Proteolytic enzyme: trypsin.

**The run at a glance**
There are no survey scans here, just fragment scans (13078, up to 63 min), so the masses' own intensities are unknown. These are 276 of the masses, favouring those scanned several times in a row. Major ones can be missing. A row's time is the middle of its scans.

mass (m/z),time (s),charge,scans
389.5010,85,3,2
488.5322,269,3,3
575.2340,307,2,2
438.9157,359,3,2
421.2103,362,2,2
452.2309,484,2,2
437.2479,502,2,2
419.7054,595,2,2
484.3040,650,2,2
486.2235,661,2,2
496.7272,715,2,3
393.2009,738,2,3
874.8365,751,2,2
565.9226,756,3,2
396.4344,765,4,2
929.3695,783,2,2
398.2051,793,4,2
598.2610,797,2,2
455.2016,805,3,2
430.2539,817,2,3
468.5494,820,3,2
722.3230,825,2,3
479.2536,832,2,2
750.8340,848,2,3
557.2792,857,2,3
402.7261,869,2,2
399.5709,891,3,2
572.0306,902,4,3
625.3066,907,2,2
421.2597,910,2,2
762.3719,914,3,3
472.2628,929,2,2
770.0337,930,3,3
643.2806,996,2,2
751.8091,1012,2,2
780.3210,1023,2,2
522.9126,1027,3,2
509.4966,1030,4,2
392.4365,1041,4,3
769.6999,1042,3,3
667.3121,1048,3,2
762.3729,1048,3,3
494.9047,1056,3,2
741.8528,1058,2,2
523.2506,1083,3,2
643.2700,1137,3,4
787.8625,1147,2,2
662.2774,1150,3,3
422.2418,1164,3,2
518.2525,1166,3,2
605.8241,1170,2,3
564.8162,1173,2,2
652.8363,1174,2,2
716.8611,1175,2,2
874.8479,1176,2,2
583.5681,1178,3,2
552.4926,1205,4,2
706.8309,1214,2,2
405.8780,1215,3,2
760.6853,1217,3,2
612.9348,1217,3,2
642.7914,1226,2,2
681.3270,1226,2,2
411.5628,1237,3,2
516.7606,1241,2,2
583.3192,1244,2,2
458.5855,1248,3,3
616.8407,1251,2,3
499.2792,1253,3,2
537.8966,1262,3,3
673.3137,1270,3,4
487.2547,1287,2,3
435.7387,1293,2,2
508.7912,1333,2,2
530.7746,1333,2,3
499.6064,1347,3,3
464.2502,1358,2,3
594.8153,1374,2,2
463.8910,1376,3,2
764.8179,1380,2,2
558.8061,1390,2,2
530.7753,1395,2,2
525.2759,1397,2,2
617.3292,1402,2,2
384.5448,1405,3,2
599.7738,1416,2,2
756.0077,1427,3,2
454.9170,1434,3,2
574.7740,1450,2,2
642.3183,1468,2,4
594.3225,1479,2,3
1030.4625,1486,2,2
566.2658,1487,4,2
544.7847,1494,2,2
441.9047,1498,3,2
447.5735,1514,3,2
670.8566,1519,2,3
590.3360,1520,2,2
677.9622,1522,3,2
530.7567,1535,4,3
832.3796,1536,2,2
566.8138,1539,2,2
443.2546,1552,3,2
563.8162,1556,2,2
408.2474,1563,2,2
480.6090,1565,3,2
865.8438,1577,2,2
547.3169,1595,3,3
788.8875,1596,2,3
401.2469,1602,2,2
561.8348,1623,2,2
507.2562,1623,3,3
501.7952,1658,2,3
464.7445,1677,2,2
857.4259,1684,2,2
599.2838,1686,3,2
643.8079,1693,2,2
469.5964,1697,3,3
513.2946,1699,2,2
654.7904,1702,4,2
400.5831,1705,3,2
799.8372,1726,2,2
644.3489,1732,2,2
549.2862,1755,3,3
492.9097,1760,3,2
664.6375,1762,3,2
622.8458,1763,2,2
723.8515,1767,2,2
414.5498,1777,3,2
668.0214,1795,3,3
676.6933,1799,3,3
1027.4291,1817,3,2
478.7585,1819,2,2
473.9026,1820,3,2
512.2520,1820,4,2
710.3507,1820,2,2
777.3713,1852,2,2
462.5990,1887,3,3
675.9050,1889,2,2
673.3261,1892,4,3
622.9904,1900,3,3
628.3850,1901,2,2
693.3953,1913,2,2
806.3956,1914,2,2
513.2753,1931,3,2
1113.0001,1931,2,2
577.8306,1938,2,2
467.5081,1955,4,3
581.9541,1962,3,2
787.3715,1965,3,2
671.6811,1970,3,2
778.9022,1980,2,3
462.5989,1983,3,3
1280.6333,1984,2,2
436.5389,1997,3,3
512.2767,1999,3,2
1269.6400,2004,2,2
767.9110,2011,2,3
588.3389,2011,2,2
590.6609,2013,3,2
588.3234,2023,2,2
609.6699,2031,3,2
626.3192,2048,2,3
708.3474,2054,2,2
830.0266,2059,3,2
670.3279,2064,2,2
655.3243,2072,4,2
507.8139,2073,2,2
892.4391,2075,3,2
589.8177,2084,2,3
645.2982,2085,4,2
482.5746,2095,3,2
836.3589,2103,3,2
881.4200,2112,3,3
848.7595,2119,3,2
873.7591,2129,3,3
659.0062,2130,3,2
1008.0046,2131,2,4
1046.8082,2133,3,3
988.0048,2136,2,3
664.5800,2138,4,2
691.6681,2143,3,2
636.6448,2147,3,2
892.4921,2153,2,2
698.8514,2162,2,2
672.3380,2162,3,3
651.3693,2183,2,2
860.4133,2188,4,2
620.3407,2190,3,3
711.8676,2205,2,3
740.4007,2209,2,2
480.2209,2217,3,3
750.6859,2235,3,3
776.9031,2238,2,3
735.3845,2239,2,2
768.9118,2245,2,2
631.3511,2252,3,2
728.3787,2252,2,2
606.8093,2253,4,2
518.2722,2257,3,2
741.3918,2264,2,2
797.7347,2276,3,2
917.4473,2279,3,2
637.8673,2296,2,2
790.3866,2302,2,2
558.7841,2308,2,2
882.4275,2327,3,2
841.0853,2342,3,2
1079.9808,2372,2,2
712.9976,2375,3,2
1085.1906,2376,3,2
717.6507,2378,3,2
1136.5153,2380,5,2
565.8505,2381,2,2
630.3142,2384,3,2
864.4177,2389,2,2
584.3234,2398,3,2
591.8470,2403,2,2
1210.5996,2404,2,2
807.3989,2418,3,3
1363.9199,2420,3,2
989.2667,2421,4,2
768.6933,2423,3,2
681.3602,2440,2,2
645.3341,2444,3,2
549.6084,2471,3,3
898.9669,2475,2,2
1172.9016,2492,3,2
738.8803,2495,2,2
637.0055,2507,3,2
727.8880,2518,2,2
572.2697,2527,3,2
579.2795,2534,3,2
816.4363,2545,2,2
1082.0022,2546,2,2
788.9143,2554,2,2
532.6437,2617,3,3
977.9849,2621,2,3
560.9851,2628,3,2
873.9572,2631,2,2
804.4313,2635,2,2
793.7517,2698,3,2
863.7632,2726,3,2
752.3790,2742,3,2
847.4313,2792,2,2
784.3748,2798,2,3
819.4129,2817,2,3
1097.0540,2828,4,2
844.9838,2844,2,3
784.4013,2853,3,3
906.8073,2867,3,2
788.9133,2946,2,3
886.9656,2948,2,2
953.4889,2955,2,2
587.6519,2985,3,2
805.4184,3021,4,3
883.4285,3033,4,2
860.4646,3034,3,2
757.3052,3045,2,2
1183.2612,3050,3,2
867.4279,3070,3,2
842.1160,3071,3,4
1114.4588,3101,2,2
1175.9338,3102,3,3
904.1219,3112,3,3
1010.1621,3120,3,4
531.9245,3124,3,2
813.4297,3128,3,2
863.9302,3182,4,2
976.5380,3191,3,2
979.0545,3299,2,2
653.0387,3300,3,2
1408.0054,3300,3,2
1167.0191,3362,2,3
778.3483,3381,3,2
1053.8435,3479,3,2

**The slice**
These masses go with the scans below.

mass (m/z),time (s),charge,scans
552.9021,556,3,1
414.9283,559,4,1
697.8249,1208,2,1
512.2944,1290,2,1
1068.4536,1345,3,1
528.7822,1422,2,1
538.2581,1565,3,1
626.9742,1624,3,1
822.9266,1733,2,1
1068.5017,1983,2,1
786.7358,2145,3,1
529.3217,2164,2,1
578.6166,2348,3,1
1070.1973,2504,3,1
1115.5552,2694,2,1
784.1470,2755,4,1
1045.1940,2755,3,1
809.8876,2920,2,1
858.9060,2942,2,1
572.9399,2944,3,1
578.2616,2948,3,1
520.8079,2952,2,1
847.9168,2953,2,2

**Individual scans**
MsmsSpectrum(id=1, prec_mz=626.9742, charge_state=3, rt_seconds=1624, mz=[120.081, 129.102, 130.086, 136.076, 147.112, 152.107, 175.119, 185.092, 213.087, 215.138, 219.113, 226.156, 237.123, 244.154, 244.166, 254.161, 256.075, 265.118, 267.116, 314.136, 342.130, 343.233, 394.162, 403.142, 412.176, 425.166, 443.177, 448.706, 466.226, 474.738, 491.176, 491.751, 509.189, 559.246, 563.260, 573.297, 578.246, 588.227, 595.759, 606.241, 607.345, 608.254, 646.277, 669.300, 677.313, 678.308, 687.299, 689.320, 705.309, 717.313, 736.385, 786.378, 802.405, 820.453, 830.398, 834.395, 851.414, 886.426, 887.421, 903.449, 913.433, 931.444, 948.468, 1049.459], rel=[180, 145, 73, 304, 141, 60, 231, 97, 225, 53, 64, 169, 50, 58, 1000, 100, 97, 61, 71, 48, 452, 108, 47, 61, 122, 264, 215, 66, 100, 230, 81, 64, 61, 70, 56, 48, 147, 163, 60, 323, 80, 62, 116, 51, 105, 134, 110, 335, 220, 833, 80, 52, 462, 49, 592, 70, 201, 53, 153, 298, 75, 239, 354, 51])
Annotated peaks: y2 at 244.166, Y immonium at 136.076, y2-H2O at 226.156, y1-H2O at 129.102, y1 at 147.112, y1-NH3 at 130.086, a2 at 265.118, b10-NH3²⁺ at 595.759, b3 at 394.162
Possible peptides:
1) YETPQREESSEVSLPK (very low, 35%)

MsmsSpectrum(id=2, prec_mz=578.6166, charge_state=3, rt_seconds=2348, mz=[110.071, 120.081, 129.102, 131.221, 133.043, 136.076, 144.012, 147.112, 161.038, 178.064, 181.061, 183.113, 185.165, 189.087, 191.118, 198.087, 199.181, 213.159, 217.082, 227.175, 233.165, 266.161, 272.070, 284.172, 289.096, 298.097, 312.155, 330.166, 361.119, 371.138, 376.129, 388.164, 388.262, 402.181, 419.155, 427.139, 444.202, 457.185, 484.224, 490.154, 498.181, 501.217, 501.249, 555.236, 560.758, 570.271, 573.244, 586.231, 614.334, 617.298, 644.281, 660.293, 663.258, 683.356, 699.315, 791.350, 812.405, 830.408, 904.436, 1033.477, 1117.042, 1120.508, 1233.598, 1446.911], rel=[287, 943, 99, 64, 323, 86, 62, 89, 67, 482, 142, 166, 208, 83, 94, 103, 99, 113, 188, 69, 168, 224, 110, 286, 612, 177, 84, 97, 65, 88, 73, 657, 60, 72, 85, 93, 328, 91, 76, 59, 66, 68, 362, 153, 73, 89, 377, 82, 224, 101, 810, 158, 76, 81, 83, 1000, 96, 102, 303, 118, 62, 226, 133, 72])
Annotated peaks: y6 at 791.350, F immonium at 120.081, y5 at 644.281, b3 at 388.164, b2 at 289.096, y4 at 573.244, b4 at 501.249, y3 at 444.202, a1 at 133.043, y7 at 904.436, H immonium at 110.071, y2 at 284.172, y9 at 1120.508, b5 at 614.334, y2-H2O at 266.161, int VL-CO at 185.165, int SE at 217.082, int C[Carbamidomethyl]H at 298.097, y4-H2O at 555.236, y10 at 1233.598, y8 at 1033.477, int VL at 213.159, b2-NH3 at 272.070, b7 at 830.408, y10²⁺ at 617.298, y1-H2O at 129.102, int LL-CO at 199.181, int LSE at 330.166, int EC[Carbamidomethyl]H at 427.139, y1 at 147.112, b3-NH3 at 371.138, int LSE-H2O at 312.155, int SE-CO at 189.087, b6-H2O at 683.356, b4-NH3 at 484.224, y9²⁺ at 560.758, int LL at 227.175, int AEC[Carbamidomethyl] at 361.119
Possible peptides:
1) C[Carbamidomethyl]QVLLSELFAEC[Carbamidomethyl]HK (very high, 99%)

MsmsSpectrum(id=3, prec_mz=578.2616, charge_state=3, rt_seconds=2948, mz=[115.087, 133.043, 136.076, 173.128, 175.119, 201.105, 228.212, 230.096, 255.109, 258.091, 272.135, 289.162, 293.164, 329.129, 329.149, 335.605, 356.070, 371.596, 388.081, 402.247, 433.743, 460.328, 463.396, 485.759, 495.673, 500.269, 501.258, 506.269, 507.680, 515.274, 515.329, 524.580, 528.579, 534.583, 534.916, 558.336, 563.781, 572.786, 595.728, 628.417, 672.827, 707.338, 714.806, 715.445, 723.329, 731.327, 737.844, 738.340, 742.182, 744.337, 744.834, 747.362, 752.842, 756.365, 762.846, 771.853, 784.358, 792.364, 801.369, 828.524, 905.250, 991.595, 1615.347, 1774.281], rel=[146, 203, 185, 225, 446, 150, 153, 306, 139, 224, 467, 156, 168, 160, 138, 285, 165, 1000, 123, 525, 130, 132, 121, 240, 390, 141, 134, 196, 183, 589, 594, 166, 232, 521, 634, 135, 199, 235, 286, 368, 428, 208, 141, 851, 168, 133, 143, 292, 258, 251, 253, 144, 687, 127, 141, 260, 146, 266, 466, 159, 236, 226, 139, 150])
Annotated peaks: y6 at 715.445, y12²⁺ at 752.842, y13³⁺ isotope at 534.916, y4 at 515.329, y3 at 402.247, y13³⁺ at 534.583, y2-NH3 at 272.135, y13²⁺ at 801.369, y1 at 175.119, y11²⁺ at 672.827, y5 at 628.417, int PC[Carbamidomethyl]-CO at 230.096, y13-H2O²⁺ at 792.364, b6 at 742.182, y12-NH3²⁺ isotope at 744.834, y12-NH3²⁺ at 744.337, b7 at 905.250, y9²⁺ at 572.786, y8 at 991.595, int PC[Carbamidomethyl] at 258.091, C(cam) immonium at 133.043, y9-H2O²⁺ at 563.781, Y immonium at 136.076, int PC[Carbamidomethyl]A at 329.129, y7 at 828.524, y2 at 289.162, a2 at 201.105
Possible peptides:
1) MPC[Carbamidomethyl]AEDYLSLILNR with a calcium ion in place of two protons (+37.947 Da); the site is not settled (high, 90%)

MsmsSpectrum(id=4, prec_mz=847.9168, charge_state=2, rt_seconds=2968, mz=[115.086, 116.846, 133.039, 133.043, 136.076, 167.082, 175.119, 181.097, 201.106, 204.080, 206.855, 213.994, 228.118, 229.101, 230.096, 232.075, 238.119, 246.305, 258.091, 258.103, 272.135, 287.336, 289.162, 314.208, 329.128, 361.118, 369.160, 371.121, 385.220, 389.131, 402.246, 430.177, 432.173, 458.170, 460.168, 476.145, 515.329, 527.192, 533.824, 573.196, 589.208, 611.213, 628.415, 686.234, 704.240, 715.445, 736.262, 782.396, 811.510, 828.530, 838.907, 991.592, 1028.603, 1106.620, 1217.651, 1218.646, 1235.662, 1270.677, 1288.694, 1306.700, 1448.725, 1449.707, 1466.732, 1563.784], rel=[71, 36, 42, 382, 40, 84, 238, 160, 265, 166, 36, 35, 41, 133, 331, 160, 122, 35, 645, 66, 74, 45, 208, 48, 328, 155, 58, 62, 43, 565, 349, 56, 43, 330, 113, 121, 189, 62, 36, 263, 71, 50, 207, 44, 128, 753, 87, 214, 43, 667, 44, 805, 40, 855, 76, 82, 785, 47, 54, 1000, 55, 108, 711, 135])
Against scan 3, the neutral mass is about 37.94 Da lighter. Recurring here: that scan's y1, y2, y3, y4, y5, y6, y7 and y8. Shifted by that mass, divided by the ion's charge: that scan's b6 to 704.240, y13²⁺ to 782.396.
Annotated peaks: y11 at 1306.700, y9 at 1106.620, y8 at 991.592, y10 at 1235.662, y6 at 715.445, y12 at 1466.732, y7 at 828.530, int PC[Carbamidomethyl] at 258.091, b3 at 389.131, C(cam) immonium at 133.043, y3 at 402.246, int PC[Carbamidomethyl]-CO at 230.096, int PC[Carbamidomethyl]AE at 458.170, int PC[Carbamidomethyl]A at 329.128, a2 at 201.106, int PC[Carbamidomethyl]AED at 573.196, y1 at 175.119, y13²⁺ at 782.396, y2 at 289.162, y5 at 628.415, y4 at 515.329, int C[Carbamidomethyl]A-CO at 204.080, int C[Carbamidomethyl]A at 232.075, int C[Carbamidomethyl]AE at 361.118, y13 at 1563.784, b2 at 229.101, b6 at 704.240, int C[Carbamidomethyl]AED at 476.145, b4 at 460.168, y12-NH3 at 1449.707, int PC[Carbamidomethyl]AEDY at 736.262, y10-NH3 at 1218.646, y10-H2O at 1217.651, y2-NH3 at 272.135, b5 at 589.208, b3-H2O at 371.121, y12-H2O at 1448.725, y11-H2O at 1288.694, int LSL at 314.208, prec-H2O²⁺ at 838.907, y7-NH3 at 811.510, y3-NH3 at 385.220, a4 at 432.173, Y immonium at 136.076
Possible peptides:
1) MPC[Carbamidomethyl]AEDYLSLILNR (very high, 99%)

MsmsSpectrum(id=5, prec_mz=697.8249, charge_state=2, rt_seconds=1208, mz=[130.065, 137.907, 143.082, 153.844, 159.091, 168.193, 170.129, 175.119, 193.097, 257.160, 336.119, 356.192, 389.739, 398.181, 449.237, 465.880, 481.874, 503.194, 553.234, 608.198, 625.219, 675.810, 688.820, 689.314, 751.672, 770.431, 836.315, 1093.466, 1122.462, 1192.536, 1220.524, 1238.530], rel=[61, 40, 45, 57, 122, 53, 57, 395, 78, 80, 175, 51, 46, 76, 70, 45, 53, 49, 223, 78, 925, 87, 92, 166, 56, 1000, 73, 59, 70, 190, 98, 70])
Annotated peaks: none
Possible peptides: no peptide assigned

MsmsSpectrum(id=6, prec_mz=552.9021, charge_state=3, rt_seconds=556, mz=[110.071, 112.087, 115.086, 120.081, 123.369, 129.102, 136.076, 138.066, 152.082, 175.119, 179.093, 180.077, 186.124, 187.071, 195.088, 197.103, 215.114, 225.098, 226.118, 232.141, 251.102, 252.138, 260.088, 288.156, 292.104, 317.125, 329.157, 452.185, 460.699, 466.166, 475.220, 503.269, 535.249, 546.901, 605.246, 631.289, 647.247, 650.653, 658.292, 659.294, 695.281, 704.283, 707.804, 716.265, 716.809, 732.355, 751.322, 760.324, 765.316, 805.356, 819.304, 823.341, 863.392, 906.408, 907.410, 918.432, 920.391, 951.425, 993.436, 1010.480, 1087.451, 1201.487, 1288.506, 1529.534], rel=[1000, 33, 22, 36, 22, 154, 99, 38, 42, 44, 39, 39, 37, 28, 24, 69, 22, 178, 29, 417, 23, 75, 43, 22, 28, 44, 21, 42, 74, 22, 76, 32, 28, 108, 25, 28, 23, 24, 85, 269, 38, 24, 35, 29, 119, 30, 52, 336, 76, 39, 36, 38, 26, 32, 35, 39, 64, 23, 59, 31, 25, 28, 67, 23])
Annotated peaks: H immonium at 110.071, y2 at 232.141, y14²⁺ at 760.324, y12²⁺ at 659.294, b2 at 225.098, y13²⁺ at 716.809, prec-H2O³⁺ at 546.901, Y immonium at 136.076, y6-NH3 at 658.292, y4²⁺ at 252.138, a2 at 197.103, y9-NH3 at 993.436, y14-H2O²⁺ at 751.322, y1 at 175.119, int SDG at 260.088, y7-NH3 at 805.356, F immonium at 120.081, y8-NH3 isotope at 907.410, y13-H2O²⁺ at 707.804, R-NH3 immonium at 112.087, y4 at 503.269, y8-NH3 at 906.408, b7-H2O at 716.265, b13-H2O²⁺ at 704.283, b6 at 647.247, int SY at 251.102, b5-H2O at 466.166, y2-NH3 at 215.114, y3-H2O at 329.157
Possible peptides:
1) HSDGSYSTFGDRDGR (very high, 99%)

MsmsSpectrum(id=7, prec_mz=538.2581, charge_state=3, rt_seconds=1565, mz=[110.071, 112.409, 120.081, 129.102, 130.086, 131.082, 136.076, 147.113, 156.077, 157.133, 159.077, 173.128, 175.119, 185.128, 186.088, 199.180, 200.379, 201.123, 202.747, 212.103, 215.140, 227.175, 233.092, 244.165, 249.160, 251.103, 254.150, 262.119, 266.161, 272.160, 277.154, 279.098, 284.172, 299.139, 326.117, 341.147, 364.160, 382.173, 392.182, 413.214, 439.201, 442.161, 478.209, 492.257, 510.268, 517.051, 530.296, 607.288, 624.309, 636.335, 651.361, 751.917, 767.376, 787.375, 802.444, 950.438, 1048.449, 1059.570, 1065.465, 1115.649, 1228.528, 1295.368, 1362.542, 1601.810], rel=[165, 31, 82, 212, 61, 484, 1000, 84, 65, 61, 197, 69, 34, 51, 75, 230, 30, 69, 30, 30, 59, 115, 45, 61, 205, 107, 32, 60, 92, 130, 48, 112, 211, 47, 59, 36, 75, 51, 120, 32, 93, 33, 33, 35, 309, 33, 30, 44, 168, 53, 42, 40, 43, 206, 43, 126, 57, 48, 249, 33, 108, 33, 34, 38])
Annotated peaks: Y immonium at 136.076, a2 at 131.082, y4 at 510.268, y8 at 1065.465, int IL-CO at 199.180, y1-H2O at 129.102, y2 at 284.172, y6 at 787.375, int LY-CO at 249.160, b2 at 159.077, y5 at 624.309, H immonium at 110.071, b3 at 272.160, y7 at 950.438, int LYD at 392.182, int IL at 227.175, int YD at 279.098, y9 at 1228.528, int YD-CO at 251.103, y2-H2O at 266.161, y1 at 147.113, int PEH at 364.160, int AI-CO at 157.133, y1-NH3 at 130.086, a3 at 244.165, int AI at 185.128, int LY at 277.154, y5-NH3 at 607.288, int NPE at 341.147, y4-H2O at 492.257, int YDY at 442.161, y3 at 413.214, b3-H2O at 254.150, b5-H2O at 530.296, int NP at 212.103
Possible peptides:
1) SAILYDYYNPEHK (very high, 99%)

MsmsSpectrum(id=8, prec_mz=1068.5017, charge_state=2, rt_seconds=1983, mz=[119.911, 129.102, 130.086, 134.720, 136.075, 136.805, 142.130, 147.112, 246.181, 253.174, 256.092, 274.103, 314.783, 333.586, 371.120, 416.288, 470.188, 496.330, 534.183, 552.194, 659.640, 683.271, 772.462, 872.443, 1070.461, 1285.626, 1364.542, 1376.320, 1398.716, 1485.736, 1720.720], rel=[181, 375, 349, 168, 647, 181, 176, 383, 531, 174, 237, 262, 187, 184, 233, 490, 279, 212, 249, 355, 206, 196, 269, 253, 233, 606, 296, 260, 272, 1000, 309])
Annotated peaks: y14 at 1485.736, Y immonium at 136.075, y12 at 1285.626, y2 at 246.181, y4 at 416.288, y1 at 147.112, y1-H2O at 129.102, b5 at 552.194, y1-NH3 at 130.086, b16 at 1720.720, b13 at 1364.542, y13 at 1398.716, y7 at 772.462, int DGT at 274.103, b5-H2O at 534.183, int DGT-H2O at 256.092
Possible peptides:
1) YDDGTVSITSTSDLQDGLVK and a sodium ion in place of a proton (+21.982 Da), position not fixed by the fragments (low, 40%)

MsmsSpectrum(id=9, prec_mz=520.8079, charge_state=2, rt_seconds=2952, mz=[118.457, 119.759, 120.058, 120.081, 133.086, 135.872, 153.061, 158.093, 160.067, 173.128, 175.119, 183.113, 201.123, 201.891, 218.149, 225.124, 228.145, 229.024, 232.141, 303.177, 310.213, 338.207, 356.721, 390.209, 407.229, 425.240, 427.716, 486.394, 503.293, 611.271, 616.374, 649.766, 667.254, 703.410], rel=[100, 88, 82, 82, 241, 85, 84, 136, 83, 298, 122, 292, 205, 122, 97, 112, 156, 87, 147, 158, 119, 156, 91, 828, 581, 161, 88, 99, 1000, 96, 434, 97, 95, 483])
Annotated peaks: y5 at 503.293, y4 at 390.209, b4-H2O at 407.229, y7 at 703.410, y6 at 616.374, int LS-CO at 173.128, int LS-H2O at 183.113, int LS at 201.123, b4 at 425.240, y3 at 303.177, b3 at 338.207, y2 at 232.141, y1-NH3 at 158.093, y1 at 175.119, a3 at 310.213, b2 at 225.124
Possible peptides:
1) [Gln->pyro-Glu]-QLLSLLSAGR (very high, 99%)

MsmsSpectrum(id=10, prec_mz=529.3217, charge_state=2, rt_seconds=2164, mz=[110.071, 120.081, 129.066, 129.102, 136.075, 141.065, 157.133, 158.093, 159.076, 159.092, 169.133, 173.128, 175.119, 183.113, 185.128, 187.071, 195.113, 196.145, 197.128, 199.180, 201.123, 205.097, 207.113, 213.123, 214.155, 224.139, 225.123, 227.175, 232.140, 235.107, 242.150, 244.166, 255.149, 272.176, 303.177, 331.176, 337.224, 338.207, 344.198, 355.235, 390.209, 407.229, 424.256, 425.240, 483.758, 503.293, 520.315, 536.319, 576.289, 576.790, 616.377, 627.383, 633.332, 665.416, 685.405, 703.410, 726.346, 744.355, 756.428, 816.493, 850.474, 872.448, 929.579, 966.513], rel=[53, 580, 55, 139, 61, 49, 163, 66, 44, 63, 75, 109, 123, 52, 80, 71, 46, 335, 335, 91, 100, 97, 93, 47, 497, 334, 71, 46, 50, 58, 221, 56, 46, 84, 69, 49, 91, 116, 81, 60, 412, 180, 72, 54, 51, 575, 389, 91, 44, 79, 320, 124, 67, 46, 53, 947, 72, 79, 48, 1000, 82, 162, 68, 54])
Relative to scan 9, the neutral mass is about 17.03 Da heavier. Recurring here: scan 9's y1, y2, y3, y4, y5, y6 and y7. Shifted by that mass: that scan's b2 to 242.150, b3 to 355.235.
Annotated peaks: y8 at 816.493, y7 at 703.410, y5 at 503.293, a2 at 214.155, y4 at 390.209, prec-H2O²⁺ at 520.315, b2-H2O at 224.139, y6 at 616.377, b2 at 242.150, y1 at 175.119, b3-NH3 at 338.207, int LS-CO at 173.128, int LS at 201.123, b3-H2O at 337.224, int LL-CO at 199.180, b4-H2O at 424.256, b2-NH3 at 225.123, y3 at 303.177, y9 at 929.579, y1-NH3 at 158.093, b3 at 355.235, int AG at 129.066, b4-NH3 at 425.240, y7-H2O at 685.405, int LS-H2O at 183.113, y2 at 232.140, int SA-H2O at 141.065, int LL at 227.175, int SA at 159.076
Possible peptides:
1) QLLSLLSAGR (very high, 99%)

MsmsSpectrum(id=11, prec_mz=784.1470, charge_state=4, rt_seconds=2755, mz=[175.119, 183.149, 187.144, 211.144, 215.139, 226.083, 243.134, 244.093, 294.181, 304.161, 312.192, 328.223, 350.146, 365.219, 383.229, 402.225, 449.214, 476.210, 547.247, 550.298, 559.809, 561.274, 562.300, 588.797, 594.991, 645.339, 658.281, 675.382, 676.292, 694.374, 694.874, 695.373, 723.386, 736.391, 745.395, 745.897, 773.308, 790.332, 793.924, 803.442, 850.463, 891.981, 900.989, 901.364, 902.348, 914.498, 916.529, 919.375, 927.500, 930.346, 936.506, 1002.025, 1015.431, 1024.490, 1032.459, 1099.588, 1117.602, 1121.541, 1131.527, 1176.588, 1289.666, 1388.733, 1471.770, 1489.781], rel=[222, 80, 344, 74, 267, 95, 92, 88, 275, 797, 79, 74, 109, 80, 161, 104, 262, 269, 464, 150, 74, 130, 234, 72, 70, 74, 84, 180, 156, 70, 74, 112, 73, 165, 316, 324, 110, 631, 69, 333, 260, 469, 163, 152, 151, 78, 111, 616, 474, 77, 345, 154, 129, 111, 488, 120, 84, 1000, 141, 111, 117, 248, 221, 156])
Annotated peaks: y2 at 304.161, y7 at 790.332, y8 at 919.375, y9 at 1032.459, b17-H2O²⁺ at 927.500, b16-H2O²⁺ at 891.981, y5 at 547.247, b17²⁺ at 936.506, a2 at 187.144, b13²⁺ isotope at 745.897, b13²⁺ at 745.395, int TPL-H2O at 294.181, y4 at 476.210, b2 at 215.139, b15²⁺ at 850.463, b12 at 1388.733, y1 at 175.119, b13-H2O at 1471.770, b13-H2O²⁺ at 736.391, b16²⁺ at 900.989, int PLTA at 383.229, y6 at 676.292, b13 at 1489.781, b18²⁺ at 1002.025, y8-H2O at 901.364, y8-NH3 at 902.348, y10 at 1131.527, y9-NH3 at 1015.431, b20-NH3²⁺ at 1099.588, b11 at 1289.666, b12²⁺ isotope at 695.373, b10 at 1176.588, y7-NH3 at 773.308, int EN-H2O at 226.083, int IE at 243.134, int EN at 244.093, y6-H2O at 658.281, int PL-CO at 183.149, int TPL at 312.192, b12²⁺ at 694.874, int PL at 211.144, b11²⁺ at 645.339, b3 at 328.223, b10²⁺ at 588.797, b14²⁺ at 793.924
Possible peptides:
1) TILQMSLDHHIVTPLTAMVIENEAGDER (very high, 99%)

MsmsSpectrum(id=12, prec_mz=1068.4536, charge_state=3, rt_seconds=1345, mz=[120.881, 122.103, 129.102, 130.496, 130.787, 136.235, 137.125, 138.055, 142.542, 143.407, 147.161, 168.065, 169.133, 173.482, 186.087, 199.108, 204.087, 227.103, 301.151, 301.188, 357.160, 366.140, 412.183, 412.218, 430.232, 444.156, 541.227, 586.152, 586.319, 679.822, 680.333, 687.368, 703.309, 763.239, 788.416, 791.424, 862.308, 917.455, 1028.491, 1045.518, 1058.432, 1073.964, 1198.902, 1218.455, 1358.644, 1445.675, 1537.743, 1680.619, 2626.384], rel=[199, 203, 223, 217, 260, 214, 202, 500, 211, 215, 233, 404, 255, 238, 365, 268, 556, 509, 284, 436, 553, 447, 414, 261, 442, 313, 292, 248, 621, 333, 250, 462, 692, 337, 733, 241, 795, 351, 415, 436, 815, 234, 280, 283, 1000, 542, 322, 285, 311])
Annotated peaks: y13 at 1358.644, b9 at 1058.432, b7 at 862.308, y8 at 788.416, y6 at 586.319, int C[Carbamidomethyl]PV at 357.160, y14 at 1445.675, int PE at 227.103, y7 at 687.368, y4 at 430.232, y3 at 301.188, y10 at 1045.518, y10-NH3 at 1028.491, int PEGQ at 412.183, int GQ at 186.087, y9 at 917.455, int PTDEC[Carbamidomethyl]C[Carbamidomethyl] at 763.239, y13²⁺ at 679.822, int C[Carbamidomethyl]PEG at 444.156, int PEGQE at 541.227, b10 at 1218.455, int PT at 199.108, y4-H2O at 412.218, a2 at 169.133, y1-H2O at 129.102
Possible peptides:
1) VPTDEC[Carbamidomethyl]C[Carbamidomethyl]PVC[Carbamidomethyl]PEGQESPTDQETTGVEGPK (high, 90%)

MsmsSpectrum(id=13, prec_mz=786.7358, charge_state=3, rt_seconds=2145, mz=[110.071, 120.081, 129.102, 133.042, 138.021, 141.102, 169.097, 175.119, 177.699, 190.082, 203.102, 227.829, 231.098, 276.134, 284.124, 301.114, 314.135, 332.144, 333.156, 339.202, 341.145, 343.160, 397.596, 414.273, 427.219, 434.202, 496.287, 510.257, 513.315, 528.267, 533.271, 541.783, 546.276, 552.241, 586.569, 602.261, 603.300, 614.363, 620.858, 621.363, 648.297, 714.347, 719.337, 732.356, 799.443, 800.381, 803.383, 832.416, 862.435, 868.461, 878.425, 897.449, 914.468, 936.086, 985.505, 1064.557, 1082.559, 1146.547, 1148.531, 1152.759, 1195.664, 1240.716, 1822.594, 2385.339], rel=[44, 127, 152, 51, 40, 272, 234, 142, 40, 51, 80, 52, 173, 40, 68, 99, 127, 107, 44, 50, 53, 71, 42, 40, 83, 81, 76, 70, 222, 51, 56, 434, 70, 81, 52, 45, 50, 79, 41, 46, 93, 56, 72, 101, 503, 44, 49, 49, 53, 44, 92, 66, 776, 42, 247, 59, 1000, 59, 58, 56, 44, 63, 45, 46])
Annotated peaks: y10 at 1082.559, y8 at 914.468, y7 at 799.443, y10²⁺ at 541.783, int PA-CO at 141.102, y9 at 985.505, int PA at 169.097, y4 at 513.315, b2 at 231.098, y1 at 175.119, b3-H2O at 314.135, F immonium at 120.081, b3 at 332.144, b7-H2O at 732.356, int N[Deamidated]GQ at 301.114, b8 at 878.425, b4-H2O at 427.219, int TGFQ at 434.202, a2 at 203.102, y5 at 614.363, y4-NH3 at 496.287, int QVD at 343.160, b5 at 546.276, int PAN[Deamidated] at 284.124, y8-NH3 at 897.449, y20²⁺ at 1064.557, y10-NH3²⁺ at 533.271, int PAN[Deamidated]G at 341.145, b5-H2O at 528.267, b6 at 603.300, int PIQ at 339.202, int GFQ at 333.156, int FQ at 276.134
Possible peptides:
1) TETITGFQVDAIPAN[Deamidated]GQTPIQR (very high, 99%)

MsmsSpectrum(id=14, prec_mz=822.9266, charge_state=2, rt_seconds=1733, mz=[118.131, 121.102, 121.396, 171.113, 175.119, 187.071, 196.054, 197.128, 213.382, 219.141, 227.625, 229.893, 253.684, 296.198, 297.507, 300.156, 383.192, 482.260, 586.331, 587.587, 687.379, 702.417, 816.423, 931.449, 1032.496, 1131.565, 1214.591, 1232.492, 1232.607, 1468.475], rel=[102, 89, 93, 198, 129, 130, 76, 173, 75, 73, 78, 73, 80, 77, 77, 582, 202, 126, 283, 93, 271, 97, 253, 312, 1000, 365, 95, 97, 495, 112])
Annotated peaks: y9 at 1032.496, b3 at 300.156, y11 at 1232.607, y10 at 1131.565, y8 at 931.449, y5 at 586.331, y6 at 687.379, y7 at 816.423, b2 at 171.113, int GE at 187.071, y1 at 175.119, y11-H2O at 1214.591
Possible peptides:
1) LGELTVTDETPNSLR (very high, 99%)

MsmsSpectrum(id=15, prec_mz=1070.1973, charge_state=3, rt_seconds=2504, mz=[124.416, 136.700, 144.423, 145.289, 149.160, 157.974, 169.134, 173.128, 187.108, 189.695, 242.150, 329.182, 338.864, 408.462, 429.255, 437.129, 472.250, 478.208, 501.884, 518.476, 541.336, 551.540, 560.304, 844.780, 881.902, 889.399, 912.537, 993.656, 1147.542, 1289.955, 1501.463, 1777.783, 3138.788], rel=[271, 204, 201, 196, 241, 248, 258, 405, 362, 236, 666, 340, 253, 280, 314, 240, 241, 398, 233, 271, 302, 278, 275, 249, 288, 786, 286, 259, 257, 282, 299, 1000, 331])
Annotated peaks: y15 at 1777.783, y15²⁺ at 889.399, y4 at 478.208, b2 at 187.108, int SIQ at 329.182, b5 at 541.336
Possible peptides:
1) VSIQLEASSAFLAIPVEKNEESQC[Carbamidomethyl]VC[Carbamidomethyl]GNK via the M+1 peak (low, 60%)

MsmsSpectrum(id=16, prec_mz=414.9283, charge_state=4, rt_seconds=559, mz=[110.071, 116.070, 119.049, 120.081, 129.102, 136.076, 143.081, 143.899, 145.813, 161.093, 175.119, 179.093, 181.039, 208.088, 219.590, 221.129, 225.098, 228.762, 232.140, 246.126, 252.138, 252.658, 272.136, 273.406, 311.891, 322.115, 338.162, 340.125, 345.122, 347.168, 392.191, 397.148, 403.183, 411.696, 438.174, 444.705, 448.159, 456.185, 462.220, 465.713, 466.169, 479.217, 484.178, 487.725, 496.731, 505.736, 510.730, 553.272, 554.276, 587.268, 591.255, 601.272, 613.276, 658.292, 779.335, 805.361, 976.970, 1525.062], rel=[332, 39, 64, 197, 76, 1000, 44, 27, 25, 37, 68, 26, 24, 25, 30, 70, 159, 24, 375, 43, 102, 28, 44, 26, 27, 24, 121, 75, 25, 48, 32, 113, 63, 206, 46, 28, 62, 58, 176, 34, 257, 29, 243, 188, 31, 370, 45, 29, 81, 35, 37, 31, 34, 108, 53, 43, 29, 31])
The same neutral mass as scan 6, in a different charge state and at about the same time. Recurring here: scan 6's b2, y1, y2 and y4²⁺.
Annotated peaks: Y immonium at 136.076, y2 at 232.140, y9²⁺ at 505.736, H immonium at 110.071, b5-H2O at 466.169, b5 at 484.178, y7²⁺ at 411.696, F immonium at 120.081, y8²⁺ at 462.220, b2 at 225.098, y6²⁺ at 338.162, b4 at 397.148, y6-NH3 at 658.292, y4²⁺ at 252.138, b3 at 340.125, y1 at 175.119, y7-NH3²⁺ at 403.183, a5 at 456.185, y3 at 347.168, int DR at 272.136, y7-NH3 at 805.361, y10²⁺ at 587.268, y9-H2O²⁺ at 496.731, y5-NH3 at 601.272, b3-H2O at 322.115
Possible peptides:
1) HSDGSYSTFGDRDGR (very high, 99%)

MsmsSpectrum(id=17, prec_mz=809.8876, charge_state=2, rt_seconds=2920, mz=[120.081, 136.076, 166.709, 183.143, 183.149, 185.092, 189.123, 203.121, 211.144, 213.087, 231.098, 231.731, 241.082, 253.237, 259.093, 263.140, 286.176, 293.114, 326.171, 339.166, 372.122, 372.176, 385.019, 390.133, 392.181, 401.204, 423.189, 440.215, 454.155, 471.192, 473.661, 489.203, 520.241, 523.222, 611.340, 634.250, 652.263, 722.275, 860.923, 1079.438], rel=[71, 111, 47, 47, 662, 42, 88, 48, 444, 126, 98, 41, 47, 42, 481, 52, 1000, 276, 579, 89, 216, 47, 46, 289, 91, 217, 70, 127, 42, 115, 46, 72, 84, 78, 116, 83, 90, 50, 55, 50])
Annotated peaks: y3 at 286.176, int PL-CO at 183.149, int PLD at 326.171, b2 at 259.093, int PL at 211.144, b3 at 390.133, int YE at 293.114, y4 at 401.204, b3-H2O at 372.122, int NPLD at 440.215, int DP at 213.087, y6 at 611.340, b4-H2O at 471.192, Y immonium at 136.076, a2 at 231.098, int VYE at 392.181, b5 at 652.263, y2 at 189.123, int YELN at 520.241, b5-H2O at 634.250, int EMVY at 523.222, b4 at 489.203, int VY at 263.140, b2-H2O at 241.082, int DP-CO at 185.092
Possible peptides:
1) EEMVYELNPLDPLG (very high, 99%)

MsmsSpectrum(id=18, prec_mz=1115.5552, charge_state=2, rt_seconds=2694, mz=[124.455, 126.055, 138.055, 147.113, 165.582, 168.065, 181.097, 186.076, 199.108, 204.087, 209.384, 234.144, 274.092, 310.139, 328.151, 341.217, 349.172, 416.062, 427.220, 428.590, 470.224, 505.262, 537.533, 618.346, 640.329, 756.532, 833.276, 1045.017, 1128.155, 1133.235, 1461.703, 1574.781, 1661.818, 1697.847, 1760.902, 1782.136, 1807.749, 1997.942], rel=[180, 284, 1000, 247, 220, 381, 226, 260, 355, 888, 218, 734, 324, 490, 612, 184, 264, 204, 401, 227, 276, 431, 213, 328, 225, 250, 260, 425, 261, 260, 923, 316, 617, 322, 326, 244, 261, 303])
Annotated peaks: none
Possible peptides: unidentified

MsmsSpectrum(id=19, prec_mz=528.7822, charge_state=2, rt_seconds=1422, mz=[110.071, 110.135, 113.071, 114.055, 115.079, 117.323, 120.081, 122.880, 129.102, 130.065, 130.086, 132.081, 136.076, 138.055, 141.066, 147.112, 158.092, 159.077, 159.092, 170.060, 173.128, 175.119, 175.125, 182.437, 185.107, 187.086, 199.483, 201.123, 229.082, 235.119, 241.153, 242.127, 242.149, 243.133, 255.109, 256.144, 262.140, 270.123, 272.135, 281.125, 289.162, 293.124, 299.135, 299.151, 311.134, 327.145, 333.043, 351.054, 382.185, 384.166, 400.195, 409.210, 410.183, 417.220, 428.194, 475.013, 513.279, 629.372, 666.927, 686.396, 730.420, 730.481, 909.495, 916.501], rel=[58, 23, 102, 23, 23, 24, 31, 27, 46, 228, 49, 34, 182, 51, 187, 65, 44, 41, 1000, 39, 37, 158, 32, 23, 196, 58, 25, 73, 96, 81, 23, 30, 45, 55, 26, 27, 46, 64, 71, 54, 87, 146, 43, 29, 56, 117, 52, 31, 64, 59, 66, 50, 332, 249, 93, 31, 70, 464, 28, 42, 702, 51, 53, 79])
Annotated peaks: W immonium at 159.092, y6 at 730.420, y5 at 629.372, b4-H2O at 410.183, y3 at 417.220, b2 at 141.066, y1 at 175.119, b3 at 327.145, a2 at 113.071, b4 at 428.194, y2 at 289.162, y7 at 916.501, int TV at 201.123, y2-NH3 at 272.135, y4-NH3 at 513.279, y3-NH3 at 400.195, int IQ at 242.149, y1-NH3 at 158.092, int TV-CO at 173.128, a3 at 299.151
Possible peptides:
1) [Delta:H(2)C(2)]-GGWTVIQNR (high, 85%)

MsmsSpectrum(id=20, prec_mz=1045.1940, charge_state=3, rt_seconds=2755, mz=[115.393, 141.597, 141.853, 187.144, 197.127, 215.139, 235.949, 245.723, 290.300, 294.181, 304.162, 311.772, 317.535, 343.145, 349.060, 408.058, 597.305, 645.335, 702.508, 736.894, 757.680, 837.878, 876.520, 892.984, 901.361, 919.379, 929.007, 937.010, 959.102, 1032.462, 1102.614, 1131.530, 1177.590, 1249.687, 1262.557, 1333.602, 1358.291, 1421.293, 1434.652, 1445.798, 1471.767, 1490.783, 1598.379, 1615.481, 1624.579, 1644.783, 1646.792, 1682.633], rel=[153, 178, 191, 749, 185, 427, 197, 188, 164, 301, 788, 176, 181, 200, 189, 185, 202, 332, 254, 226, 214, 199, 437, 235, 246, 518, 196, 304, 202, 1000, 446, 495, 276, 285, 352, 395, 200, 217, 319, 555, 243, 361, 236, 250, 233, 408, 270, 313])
The same neutral mass as scan 11, in a different charge state and at about the same time. Shared peaks include that scan's b2, b11²⁺, y2, y8, y9 and y10.
Annotated peaks: y9 at 1032.462, y2 at 304.162, a2 at 187.144, y8 at 919.379, y10 at 1131.530, b2 at 215.139, y15 at 1644.783, y12 at 1333.602, y11 at 1262.557, b11²⁺ at 645.335, y13 at 1434.652, y8-H2O at 901.361, b13-H2O at 1471.767, b13-NH3²⁺ at 736.894, b2-H2O at 197.127
Possible peptides:
1) TILQMSLDHHIVTPLTAMVIENEAGDER (high, 90%)

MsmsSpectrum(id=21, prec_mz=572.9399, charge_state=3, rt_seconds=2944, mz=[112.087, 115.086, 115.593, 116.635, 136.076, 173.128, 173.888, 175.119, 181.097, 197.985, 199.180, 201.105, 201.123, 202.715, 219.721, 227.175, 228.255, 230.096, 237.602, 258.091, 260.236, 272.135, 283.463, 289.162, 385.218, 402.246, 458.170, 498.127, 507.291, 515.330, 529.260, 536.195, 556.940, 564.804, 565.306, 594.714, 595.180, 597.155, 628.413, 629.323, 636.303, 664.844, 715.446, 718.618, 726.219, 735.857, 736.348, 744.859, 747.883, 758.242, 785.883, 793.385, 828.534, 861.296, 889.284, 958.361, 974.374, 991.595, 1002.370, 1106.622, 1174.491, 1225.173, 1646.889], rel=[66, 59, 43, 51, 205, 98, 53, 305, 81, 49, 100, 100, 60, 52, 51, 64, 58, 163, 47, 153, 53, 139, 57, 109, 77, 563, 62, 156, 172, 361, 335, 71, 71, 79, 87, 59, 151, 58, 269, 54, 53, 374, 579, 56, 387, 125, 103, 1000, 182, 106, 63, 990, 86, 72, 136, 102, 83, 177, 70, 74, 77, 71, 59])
Compared with scan 4, this peptide measures about 21.98 Da heavier. Shared peaks include scan 4's y1, y2, y3, y4, y5, y6, y7 and y8. Shifted by that mass, divided by the ion's charge: that scan's b6 to 726.219, y13²⁺ to 793.385.
Annotated peaks: y12²⁺ at 744.859, y13²⁺ at 793.385, y6 at 715.446, y3 at 402.246, b6 at 726.219, y11²⁺ at 664.844, y4 at 515.330, y13³⁺ at 529.260, y1 at 175.119, y5 at 628.413, Y immonium at 136.076, y8 at 991.595, int PC[Carbamidomethyl]-CO at 230.096, int C[Carbamidomethyl]AED[Cation:Na] at 498.127, int PC[Carbamidomethyl] at 258.091, int PC[Carbamidomethyl]AED[Cation:Na] at 595.180, y2-NH3 at 272.135, b7 at 889.284, y12-H2O²⁺ at 735.857, y2 at 289.162, int PC[Carbamidomethyl]AED[Cation:Na]Y at 758.242, y12-NH3²⁺ at 736.348, int LI-CO at 199.180, a2 at 201.105, int LS-CO at 173.128, y9²⁺ isotope at 565.306, y7 at 828.534, a8 at 974.374, y9²⁺ at 564.804, y3-NH3 at 385.218, b8 at 1002.370, R-NH3 immonium at 112.087, int LI at 227.175, int PC[Carbamidomethyl]AE at 458.170, int LS at 201.123, y10²⁺ at 629.323
Possible peptides:
1) MPC[Carbamidomethyl]AEDYLSLILNR with a sodium ion in place of a proton (+21.982 Da) (unlocalised) (high, 90%)

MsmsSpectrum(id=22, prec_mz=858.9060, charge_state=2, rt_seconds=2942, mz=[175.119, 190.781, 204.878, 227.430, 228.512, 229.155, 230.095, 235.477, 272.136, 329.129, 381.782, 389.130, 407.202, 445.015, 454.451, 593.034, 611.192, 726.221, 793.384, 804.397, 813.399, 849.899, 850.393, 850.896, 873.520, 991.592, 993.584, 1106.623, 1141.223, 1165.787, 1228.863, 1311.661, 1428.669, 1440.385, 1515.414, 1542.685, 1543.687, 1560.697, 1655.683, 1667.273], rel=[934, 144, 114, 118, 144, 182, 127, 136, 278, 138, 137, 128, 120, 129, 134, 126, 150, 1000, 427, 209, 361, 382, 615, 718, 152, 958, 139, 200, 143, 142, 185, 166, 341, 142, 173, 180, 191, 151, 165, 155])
Annotated peaks: b6 at 726.221, y8 at 991.592, y1 at 175.119, prec-NH3²⁺ isotope at 850.896, prec-NH3²⁺ at 850.393, y13²⁺ at 793.384, prec-H2O²⁺ at 849.899, y2-NH3 at 272.136, y9 at 1106.623, b13 isotope at 1543.687, b13 at 1542.685, y11-NH3 at 1311.661, b5 at 611.192, int PC[Carbamidomethyl]A at 329.129, b3 at 389.130
Possible peptides:
1) MPC[Carbamidomethyl]AEDYLSLILNR with a sodium ion in place of a proton (+21.982 Da) (unlocalised) (low, 40%)

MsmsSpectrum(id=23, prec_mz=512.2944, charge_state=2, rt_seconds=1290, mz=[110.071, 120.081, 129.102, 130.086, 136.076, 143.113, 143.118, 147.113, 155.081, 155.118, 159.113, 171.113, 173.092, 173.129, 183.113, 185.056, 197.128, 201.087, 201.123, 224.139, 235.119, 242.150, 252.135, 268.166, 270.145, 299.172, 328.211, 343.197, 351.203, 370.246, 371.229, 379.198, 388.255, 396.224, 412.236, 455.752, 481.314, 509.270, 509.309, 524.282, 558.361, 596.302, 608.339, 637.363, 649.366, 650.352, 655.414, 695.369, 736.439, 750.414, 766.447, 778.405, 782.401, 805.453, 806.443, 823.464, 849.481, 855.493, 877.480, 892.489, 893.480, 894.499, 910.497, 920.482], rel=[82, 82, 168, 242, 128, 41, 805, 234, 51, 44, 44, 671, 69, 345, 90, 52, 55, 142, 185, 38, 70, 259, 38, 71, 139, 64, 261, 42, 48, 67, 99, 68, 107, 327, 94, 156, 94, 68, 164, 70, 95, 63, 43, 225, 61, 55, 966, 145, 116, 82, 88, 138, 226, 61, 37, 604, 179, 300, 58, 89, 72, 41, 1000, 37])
Annotated peaks: y8 at 910.497, y1-NH3 at 130.086, y1 at 147.113, y7 at 782.401, a8 at 849.481, y1-H2O at 129.102, y8²⁺ at 455.752, y6 at 695.369, y8-H2O at 892.489, y4 at 509.270, b8 at 877.480, y5 at 608.339
Possible peptides:
1) IKSSVDPKK + a sodium ion in place of a proton (+21.982 Da) (site open) (high, 90%)

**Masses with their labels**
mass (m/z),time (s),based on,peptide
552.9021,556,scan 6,HSDGSYSTFGDRDGR
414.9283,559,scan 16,HSDGSYSTFGDRDGR
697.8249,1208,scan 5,unassigned
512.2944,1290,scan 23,IKSSVDPKK + a sodium ion in place of a proton (+21.982 Da) (site open)
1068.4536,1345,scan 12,VPTDEC[Carbamidomethyl]C[Carbamidomethyl]PVC[Carbamidomethyl]PEGQESPTDQETTGVEGPK
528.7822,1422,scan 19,[Delta:H(2)C(2)]-GGWTVIQNR
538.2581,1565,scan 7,SAILYDYYNPEHK
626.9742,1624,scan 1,YETPQREESSEVSLPK (only a guess)
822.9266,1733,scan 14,LGELTVTDETPNSLR
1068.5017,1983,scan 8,YDDGTVSITSTSDLQDGLVK with a sodium ion in place of a proton (+21.982 Da); the site is not settled (only a guess)
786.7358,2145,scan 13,TETITGFQVDAIPAN[Deamidated]GQTPIQR
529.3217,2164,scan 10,QLLSLLSAGR
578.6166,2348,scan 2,C[Carbamidomethyl]QVLLSELFAEC[Carbamidomethyl]HK
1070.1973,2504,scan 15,VSIQLEASSAFLAIPVEKNEESQC[Carbamidomethyl]VC[Carbamidomethyl]GNK via the M+1 peak (uncertain)
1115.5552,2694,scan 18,unassigned
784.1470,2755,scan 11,TILQMSLDHHIVTPLTAMVIENEAGDER
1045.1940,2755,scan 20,TILQMSLDHHIVTPLTAMVIENEAGDER
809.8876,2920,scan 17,EEMVYELNPLDPLG
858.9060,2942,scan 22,MPC[Carbamidomethyl]AEDYLSLILNR with a sodium ion in place of a proton (+21.982 Da) (unlocalised) (only a guess)
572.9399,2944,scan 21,MPC[Carbamidomethyl]AEDYLSLILNR with a sodium ion in place of a proton (+21.982 Da); the site is not settled
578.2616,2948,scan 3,"MPC[Carbamidomethyl]AEDYLSLILNR and a calcium ion in place of two protons (+37.947 Da), position not fixed by the fragments"
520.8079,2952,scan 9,[Gln->pyro-Glu]-QLLSLLSAGR
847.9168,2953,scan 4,MPC[Carbamidomethyl]AEDYLSLILNR